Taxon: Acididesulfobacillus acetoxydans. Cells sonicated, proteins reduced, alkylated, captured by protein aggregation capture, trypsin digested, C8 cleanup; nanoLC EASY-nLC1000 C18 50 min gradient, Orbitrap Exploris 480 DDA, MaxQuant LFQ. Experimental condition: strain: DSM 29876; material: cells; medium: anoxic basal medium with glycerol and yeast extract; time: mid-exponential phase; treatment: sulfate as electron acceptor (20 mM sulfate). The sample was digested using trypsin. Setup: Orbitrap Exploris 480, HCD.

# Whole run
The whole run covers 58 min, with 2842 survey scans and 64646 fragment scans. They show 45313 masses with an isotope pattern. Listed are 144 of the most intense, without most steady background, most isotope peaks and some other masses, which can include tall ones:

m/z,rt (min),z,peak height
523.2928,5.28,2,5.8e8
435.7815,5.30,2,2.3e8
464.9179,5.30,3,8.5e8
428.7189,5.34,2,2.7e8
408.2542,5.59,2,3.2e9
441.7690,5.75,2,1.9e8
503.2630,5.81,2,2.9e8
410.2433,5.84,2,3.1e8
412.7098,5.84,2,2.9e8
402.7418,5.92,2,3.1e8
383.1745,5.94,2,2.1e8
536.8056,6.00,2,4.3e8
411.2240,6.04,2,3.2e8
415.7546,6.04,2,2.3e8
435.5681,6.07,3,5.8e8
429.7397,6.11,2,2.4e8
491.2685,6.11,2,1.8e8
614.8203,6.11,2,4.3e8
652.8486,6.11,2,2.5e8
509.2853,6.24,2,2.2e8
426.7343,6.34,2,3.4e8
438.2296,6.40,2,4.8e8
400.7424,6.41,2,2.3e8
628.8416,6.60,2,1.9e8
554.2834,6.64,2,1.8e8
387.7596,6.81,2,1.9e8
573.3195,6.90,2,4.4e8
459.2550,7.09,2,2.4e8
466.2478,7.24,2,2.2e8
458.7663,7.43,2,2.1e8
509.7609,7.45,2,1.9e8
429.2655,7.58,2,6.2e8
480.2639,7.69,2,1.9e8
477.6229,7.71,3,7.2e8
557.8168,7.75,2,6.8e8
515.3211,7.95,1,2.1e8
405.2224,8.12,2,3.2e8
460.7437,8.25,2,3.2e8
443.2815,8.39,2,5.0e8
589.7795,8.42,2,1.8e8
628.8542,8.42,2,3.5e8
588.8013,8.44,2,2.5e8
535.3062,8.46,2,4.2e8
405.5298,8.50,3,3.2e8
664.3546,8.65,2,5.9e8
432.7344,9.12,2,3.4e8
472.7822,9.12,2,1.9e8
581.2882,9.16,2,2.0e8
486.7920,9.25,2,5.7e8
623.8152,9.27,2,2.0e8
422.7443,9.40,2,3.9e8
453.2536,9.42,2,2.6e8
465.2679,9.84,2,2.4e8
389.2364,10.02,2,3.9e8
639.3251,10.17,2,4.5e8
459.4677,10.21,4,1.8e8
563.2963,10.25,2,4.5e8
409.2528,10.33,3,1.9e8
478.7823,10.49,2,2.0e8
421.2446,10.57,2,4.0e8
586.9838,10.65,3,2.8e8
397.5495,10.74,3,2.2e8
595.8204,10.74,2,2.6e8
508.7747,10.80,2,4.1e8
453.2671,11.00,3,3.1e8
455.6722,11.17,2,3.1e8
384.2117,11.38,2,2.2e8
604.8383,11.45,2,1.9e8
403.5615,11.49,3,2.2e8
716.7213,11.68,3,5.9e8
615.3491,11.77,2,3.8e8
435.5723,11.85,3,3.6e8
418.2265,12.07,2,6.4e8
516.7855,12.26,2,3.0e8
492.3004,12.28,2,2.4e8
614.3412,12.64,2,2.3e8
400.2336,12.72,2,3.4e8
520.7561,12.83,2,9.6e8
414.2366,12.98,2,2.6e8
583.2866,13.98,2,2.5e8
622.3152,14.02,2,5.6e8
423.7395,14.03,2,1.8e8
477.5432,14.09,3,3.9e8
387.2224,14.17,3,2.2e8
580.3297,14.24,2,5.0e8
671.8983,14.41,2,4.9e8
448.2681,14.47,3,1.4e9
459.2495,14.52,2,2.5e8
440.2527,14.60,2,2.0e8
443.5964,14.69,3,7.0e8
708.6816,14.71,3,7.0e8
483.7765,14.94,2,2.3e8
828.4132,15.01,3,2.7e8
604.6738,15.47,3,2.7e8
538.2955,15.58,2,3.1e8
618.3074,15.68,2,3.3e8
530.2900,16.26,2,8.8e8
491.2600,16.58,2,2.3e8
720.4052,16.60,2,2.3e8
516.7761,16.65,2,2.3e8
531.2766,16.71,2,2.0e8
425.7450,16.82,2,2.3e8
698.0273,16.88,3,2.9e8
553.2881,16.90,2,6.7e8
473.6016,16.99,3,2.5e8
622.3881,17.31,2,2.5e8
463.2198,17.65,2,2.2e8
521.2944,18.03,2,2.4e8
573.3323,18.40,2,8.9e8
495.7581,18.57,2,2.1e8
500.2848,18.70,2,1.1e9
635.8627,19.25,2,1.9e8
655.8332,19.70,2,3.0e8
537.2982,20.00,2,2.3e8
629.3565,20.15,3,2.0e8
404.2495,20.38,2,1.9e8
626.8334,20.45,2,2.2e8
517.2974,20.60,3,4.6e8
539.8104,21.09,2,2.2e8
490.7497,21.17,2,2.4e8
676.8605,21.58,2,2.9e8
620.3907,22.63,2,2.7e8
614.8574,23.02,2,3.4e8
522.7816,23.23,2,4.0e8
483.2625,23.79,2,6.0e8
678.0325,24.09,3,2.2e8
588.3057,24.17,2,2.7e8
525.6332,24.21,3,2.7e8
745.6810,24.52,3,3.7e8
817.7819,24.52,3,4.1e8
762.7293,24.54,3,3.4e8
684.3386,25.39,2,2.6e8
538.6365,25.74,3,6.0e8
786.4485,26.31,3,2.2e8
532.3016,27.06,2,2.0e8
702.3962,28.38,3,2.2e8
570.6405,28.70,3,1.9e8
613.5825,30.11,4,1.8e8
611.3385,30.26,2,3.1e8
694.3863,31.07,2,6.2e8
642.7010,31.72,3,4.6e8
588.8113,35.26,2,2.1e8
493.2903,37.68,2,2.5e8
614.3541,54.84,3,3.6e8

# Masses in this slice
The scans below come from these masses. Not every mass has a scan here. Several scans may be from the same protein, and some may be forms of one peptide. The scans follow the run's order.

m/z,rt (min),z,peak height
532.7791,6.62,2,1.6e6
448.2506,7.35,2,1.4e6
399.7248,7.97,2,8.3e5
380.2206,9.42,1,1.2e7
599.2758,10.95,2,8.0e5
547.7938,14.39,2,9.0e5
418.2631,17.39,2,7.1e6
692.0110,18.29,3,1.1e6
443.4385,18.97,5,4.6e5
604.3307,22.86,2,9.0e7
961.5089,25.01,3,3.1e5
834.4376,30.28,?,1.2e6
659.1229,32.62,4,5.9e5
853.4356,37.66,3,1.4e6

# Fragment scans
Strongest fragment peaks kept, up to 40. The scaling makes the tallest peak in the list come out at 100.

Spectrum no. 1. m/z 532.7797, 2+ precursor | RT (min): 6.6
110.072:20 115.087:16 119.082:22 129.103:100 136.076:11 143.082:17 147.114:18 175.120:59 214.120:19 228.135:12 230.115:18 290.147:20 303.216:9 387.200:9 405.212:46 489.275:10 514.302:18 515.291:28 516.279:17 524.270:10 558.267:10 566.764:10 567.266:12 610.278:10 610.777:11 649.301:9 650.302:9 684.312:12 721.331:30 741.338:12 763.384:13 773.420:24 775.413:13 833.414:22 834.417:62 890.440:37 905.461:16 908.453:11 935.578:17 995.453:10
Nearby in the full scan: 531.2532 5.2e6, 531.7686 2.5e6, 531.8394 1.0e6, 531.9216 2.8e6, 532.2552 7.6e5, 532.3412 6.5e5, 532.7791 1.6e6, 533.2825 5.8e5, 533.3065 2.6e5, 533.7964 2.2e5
Sequence: AAAIYREDR - medium
Source protein: Ferredoxin hydrogenase (DEACI_0388, A0A8S0VY21), if the peptide is right
Fragment matches: y1 = 175.120; y2 = 290.147; b2 = 143.082; b3 = 214.120; b7 = 775.413; b8 = 890.440; y4-NH3 = 558.267; y5-NH3 = 721.331; y6-NH3 = 834.417; a2 = 115.087; p-NH3^2 = 524.270; imm. Y = 136.076

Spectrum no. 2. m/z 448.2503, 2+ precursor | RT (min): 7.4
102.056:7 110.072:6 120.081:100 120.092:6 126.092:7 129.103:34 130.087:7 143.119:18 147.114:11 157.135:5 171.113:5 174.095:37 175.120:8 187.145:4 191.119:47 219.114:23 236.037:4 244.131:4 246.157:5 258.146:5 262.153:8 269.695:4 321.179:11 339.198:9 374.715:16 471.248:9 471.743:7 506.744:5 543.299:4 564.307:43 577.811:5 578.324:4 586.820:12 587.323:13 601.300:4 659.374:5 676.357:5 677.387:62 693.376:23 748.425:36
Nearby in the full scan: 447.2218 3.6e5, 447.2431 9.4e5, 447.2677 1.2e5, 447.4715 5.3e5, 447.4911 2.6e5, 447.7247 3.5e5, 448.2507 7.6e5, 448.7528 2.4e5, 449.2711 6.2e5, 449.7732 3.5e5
Sequence: FAIDKSSK - high
Source protein: Ferredoxin hydrogenase (DEACI_0388, A0A8S0VY21)
Fragment matches: y1 = 147.114; y3 = 321.179; y5 = 564.307; y6 = 677.387; y6^2 = 339.198; y7 = 748.425; y7^2 = 374.715; b2 = 219.114; y1-H2O = 129.103; y1-NH3 = 130.087; y6-H2O = 659.374; a2 = 191.119; int DK = 244.131; imm. F = 120.081

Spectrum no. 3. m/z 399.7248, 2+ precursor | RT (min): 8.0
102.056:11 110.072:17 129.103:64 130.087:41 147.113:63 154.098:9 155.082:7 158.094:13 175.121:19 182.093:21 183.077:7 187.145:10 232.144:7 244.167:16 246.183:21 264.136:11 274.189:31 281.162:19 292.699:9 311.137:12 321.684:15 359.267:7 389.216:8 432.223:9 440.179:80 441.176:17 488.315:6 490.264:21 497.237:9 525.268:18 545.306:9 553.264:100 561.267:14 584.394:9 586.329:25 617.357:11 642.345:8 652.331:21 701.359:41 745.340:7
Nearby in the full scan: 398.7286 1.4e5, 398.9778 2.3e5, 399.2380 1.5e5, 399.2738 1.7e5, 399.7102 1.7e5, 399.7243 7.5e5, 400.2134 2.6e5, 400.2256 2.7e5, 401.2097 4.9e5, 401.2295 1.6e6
Sequence: QAE(-18.01)ELVK - medium / QAEE(-18.01)LVK - very low
The doubt is over which residue is modified.
Source protein: Stage IV sporulation protein A (DEACI_2607, A0A8S0Y3G1)
Fragment matches (first sequence): y1 = 147.113; y2 = 246.183; y3 = 359.267; y4 = 488.315; b3 = 311.137; b4 = 440.179; b5 = 553.264; b6 = 652.331; y1-H2O = 129.103; y1-NH3 = 130.087; b2-H2O = 182.093; b2-NH3 = 183.077; a5 = 525.268; imm. E = 102.056

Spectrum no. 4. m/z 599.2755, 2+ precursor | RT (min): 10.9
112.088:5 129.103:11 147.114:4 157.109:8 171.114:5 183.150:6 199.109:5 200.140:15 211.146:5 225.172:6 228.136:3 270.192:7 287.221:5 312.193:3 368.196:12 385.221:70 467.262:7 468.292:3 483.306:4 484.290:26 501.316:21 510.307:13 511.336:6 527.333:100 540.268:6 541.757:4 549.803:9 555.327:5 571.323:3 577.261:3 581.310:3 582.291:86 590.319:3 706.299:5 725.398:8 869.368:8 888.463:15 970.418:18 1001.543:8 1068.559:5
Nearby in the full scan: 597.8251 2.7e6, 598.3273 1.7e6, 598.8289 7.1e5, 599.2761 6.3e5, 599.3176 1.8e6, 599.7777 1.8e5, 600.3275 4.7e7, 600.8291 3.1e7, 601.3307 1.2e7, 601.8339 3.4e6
Sequence: NITYEGEESR - fairly high
Source protein: Ferredoxin hydrogenase (DEACI_0388, A0A8S0VY21)
Fragment matches: y5 = 577.261; y6 = 706.299; y7 = 869.368; y8 = 970.418; b2 = 228.136; y1-H2O = 157.109; a2 = 200.140; imm. R-NH3 = 112.088

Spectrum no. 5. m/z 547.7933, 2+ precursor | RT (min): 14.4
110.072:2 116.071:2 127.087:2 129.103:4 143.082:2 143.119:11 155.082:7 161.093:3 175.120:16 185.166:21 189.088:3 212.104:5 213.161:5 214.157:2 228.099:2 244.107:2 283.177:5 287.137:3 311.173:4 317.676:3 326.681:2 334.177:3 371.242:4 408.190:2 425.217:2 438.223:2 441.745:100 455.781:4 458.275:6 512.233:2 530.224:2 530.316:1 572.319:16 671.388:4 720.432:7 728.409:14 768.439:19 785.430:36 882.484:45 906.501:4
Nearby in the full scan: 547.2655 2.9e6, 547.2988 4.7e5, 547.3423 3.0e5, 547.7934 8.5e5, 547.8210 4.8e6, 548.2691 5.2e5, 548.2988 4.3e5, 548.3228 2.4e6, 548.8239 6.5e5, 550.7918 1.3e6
Sequence: STGEPVYLTK - low
Source protein: Antitoxin (DEACI_2610, A0A8S0WGM8), if the peptide is right
Fragment matches: y6 = 720.432; y8 = 906.501; b2 = 189.088; y1-H2O = 129.103; b3-H2O = 228.099; a2 = 161.093
Probable co-eluting peptide: VIPGGVNSPVR, charge 2, m/z 547.82; its peaks: y1 = 175.120; b2 = 213.161; y3 = 371.242; y4 = 458.275; y5 = 572.319; y6 = 671.388; y7 = 728.409; y8 = 785.430; y9 = 882.484

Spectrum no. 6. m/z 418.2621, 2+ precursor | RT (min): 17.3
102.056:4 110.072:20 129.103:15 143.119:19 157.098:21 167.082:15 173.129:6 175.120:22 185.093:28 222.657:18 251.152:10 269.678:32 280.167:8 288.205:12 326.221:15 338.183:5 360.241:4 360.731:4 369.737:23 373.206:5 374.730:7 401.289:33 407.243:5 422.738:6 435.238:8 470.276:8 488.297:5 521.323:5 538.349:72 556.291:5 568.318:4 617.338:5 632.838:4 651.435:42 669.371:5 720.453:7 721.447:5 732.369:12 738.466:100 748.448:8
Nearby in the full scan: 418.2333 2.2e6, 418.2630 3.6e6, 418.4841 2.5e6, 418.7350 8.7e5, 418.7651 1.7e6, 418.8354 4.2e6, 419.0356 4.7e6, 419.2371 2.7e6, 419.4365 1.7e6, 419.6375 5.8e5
Sequence: PSLHILR - high
Source protein: Stage IV sporulation protein A (DEACI_2607, A0A8S0Y3G1)
Fragment matches: y1 = 175.120; y2 = 288.205; y3 = 401.289; y4 = 538.349; y4^2 = 269.678; y5 = 651.435; y5^2 = 326.221; y6 = 738.466; y6^2 = 369.737; b2 = 185.093; b4 = 435.238; y4-NH3 = 521.323; y6-H2O = 720.453; y6-NH3 = 721.447; y6-H2O^2 = 360.731; b2-H2O = 167.082; b3-H2O = 280.167; a2 = 157.098; a4 = 407.243; int LH = 251.152; int SLH = 338.183; imm. H = 110.072

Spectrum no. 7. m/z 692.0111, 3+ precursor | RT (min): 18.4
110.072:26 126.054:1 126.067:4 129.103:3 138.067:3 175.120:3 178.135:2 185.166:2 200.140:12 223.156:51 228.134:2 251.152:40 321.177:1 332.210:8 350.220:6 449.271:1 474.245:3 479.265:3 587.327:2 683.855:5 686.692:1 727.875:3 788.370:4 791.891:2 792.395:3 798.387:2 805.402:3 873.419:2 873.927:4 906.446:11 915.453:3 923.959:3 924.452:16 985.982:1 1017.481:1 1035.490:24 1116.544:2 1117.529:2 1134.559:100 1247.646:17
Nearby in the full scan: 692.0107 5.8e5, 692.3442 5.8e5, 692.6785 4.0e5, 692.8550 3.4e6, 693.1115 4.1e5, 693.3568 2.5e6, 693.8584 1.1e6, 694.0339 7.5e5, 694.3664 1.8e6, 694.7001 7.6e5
Sequence: NITYEGEESRFAIDKSSK - fairly high
Source protein: Ferredoxin hydrogenase (DEACI_0388, A0A8S0VY21)
Fragment matches: y3 = 321.177; y4 = 449.271; y14^2 = 791.891; y15^2 = 873.419; b2 = 228.134; y1-H2O = 129.103; a2 = 200.140; y14^2 iso1 = 792.395

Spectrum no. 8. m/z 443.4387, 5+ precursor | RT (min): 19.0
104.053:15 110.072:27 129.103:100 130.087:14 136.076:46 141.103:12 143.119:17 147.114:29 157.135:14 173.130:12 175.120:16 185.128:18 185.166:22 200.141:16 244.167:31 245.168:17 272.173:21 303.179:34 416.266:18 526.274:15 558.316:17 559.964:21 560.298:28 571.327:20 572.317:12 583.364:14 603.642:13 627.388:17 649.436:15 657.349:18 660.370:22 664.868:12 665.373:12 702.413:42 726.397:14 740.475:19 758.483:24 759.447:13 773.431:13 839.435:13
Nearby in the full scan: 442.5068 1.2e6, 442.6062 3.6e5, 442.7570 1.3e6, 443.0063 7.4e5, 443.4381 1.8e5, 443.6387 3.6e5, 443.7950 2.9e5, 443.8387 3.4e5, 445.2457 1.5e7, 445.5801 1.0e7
Sequence: LYKMPENAQHKLQDTLQR - fairly high
Source protein: Stage IV sporulation protein A (DEACI_2607, A0A8S0Y3G1)
Fragment matches: y1 = 175.120; y2 = 303.179; y3 = 416.266; y12^2 = 726.397; y14^2 = 839.435; y14^3 = 559.964; y15^3 = 603.642; y11-H2O^2 = 660.370; imm. M = 104.053; imm. H = 110.072; imm. Y = 136.076; y14^3 iso1 = 560.298

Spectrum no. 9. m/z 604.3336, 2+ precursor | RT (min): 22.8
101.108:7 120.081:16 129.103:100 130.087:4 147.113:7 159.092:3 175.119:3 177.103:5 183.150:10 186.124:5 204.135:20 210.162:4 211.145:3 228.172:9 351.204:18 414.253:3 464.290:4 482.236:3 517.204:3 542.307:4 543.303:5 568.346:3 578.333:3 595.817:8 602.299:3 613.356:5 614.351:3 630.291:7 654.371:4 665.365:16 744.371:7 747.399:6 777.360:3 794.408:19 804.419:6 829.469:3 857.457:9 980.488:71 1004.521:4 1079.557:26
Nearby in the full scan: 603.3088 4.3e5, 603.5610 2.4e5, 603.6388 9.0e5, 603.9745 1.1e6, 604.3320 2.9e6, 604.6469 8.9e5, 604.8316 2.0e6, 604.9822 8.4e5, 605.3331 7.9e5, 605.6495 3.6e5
Sequence: KVWESNIFGK - high
Source protein: Stage IV sporulation protein A (DEACI_2607, A0A8S0Y3G1)
Fragment matches: y1 = 147.113; y2 = 204.135; y3 = 351.204; y4 = 464.290; y5 = 578.333; y6 = 665.365; y7 = 794.408; y8 = 980.488; y9 = 1079.557; b2 = 228.172; b3 = 414.253; b6 = 744.371; b7 = 857.457; b8 = 1004.521; y1-H2O = 129.103; y1-NH3 = 130.087; y2-H2O = 186.124; y8-NH3^2 = 482.236; b2-H2O = 210.162; b2-NH3 = 211.145; a1 = 101.108; p-NH3^2 = 595.817; int WESN = 517.204; imm. F = 120.081; imm. W = 159.092

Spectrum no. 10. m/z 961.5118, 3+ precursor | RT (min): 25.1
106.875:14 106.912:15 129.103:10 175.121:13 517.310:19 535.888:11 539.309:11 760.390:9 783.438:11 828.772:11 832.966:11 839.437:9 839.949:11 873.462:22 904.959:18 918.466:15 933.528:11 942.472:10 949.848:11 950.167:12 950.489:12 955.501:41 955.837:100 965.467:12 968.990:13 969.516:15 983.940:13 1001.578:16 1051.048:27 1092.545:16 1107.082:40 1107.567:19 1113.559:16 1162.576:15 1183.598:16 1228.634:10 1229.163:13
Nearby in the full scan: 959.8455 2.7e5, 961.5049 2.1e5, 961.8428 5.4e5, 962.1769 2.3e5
Sequence: EGIQNKLYKMPENAQHKLQDTLQR - fairly high
Source protein: Stage IV sporulation protein A (DEACI_2607, A0A8S0Y3G1)
Fragment matches: y1 = 175.121; y4 = 517.310; y6 = 760.390; y7 = 873.462; y8 = 1001.578; y14^2 = 839.437; y15^2 = 904.959; y16^2 = 968.990; y18^2 = 1107.082; b7 = 783.438; b20^2 = 1183.598; p-H2O^3 = 955.501; p-NH3^3 = 955.837

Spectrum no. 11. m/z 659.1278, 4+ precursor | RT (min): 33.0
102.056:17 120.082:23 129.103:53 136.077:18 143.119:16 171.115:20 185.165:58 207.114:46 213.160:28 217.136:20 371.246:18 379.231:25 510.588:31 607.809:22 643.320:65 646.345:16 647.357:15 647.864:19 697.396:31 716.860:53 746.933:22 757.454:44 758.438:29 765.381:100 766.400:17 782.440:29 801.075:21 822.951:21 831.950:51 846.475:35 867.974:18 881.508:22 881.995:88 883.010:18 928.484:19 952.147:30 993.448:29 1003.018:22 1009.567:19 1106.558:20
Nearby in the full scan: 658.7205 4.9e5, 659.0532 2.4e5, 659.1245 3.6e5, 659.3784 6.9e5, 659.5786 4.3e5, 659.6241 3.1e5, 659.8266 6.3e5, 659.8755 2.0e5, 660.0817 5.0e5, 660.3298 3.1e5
Sequence: ASAPSLHILRADVTTEITPLIGTEK - low
Source protein: Stage IV sporulation protein A (DEACI_2607, A0A8S0Y3G1), if the peptide is right
Fragment matches: y7 = 757.454; y7^2 = 379.231; b16^2 = 831.950; y1-H2O = 129.103; b16-H2O^2 = 822.951; imm. E = 102.056

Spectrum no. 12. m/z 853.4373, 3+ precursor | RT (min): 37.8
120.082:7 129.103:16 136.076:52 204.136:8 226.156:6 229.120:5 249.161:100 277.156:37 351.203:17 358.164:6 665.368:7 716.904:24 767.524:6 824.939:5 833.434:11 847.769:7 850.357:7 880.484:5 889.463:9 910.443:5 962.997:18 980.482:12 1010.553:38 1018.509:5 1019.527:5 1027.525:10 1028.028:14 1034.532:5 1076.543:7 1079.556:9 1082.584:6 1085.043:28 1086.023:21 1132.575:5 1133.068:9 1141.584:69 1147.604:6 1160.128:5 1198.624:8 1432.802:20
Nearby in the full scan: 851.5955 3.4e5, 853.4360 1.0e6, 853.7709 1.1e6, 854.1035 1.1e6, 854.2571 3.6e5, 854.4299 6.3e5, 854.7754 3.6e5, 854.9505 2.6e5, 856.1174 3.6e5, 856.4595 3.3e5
Against scan 9, this peptide measures about 1350.64 Da heavier. The peaks in common include that scan's y2, y3, y6, y8 and y9.
Sequence: YILDEFETDPKKVWESNIFGK - high
Source protein: Stage IV sporulation protein A (DEACI_2607, A0A8S0Y3G1)
Fragment matches: y2 = 204.136; y3 = 351.203; y6 = 665.368; y8 = 980.482; y9 = 1079.556; y12 = 1432.802; y12^2 = 716.904; y14^2 = 824.939; y15^2 = 889.463; y16^2 = 962.997; y17^2 = 1027.525; y18^2 = 1085.043; y19^2 = 1141.584; b2 = 277.156; y1-H2O = 129.103; y17-H2O^2 = 1018.509; y19-H2O^2 = 1132.575; y19-NH3^2 = 1133.068; a2 = 249.161; p-NH3^3 = 847.769; int PK = 226.156; int LD = 229.120; int LDE = 358.164; imm. F = 120.082; imm. Y = 136.076; y17^2 iso1 = 1028.028

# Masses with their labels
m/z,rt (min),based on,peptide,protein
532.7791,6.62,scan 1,AAAIYREDR (uncertain),"Ferredoxin hydrogenase (A0A8S0VY21), if the peptide is right"
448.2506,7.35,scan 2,FAIDKSSK,Ferredoxin hydrogenase (A0A8S0VY21)
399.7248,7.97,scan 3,QAE(-18.01)ELVK (site uncertain),Stage IV sporulation protein A (A0A8S0Y3G1)
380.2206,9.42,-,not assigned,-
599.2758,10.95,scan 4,NITYEGEESR,Ferredoxin hydrogenase (A0A8S0VY21)
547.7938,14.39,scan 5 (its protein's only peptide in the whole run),STGEPVYLTK (uncertain),"Antitoxin (A0A8S0WGM8), if the peptide is right (rests on one peptide)"
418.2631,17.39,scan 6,PSLHILR,Stage IV sporulation protein A (A0A8S0Y3G1)
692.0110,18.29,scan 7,NITYEGEESRFAIDKSSK,Ferredoxin hydrogenase (A0A8S0VY21)
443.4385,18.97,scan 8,LYKMPENAQHKLQDTLQR,Stage IV sporulation protein A (A0A8S0Y3G1)
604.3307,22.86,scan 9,KVWESNIFGK,Stage IV sporulation protein A (A0A8S0Y3G1)
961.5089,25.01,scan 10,EGIQNKLYKMPENAQHKLQDTLQR,Stage IV sporulation protein A (A0A8S0Y3G1)
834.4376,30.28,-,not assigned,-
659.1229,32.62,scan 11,ASAPSLHILRADVTTEITPLIGTEK (uncertain),"Stage IV sporulation protein A (A0A8S0Y3G1), if the peptide is right"
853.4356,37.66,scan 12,YILDEFETDPKKVWESNIFGK,Stage IV sporulation protein A (A0A8S0Y3G1)

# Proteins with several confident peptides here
- Scans 2, 4 and 7: 3 peptides of Ferredoxin hydrogenase (DEACI_0388, A0A8S0VY21). These scans cover residues 126-143 of its 580 residues. Scan 1 may belong here too.
- Scans 3, 6, 8, 9, 10 and 12: 6 peptides of Stage IV sporulation protein A (DEACI_2607, A0A8S0Y3G1). These scans cover residues 400-406, 422-449 and 457-480 of its 494 residues. Scan 11 may belong here too.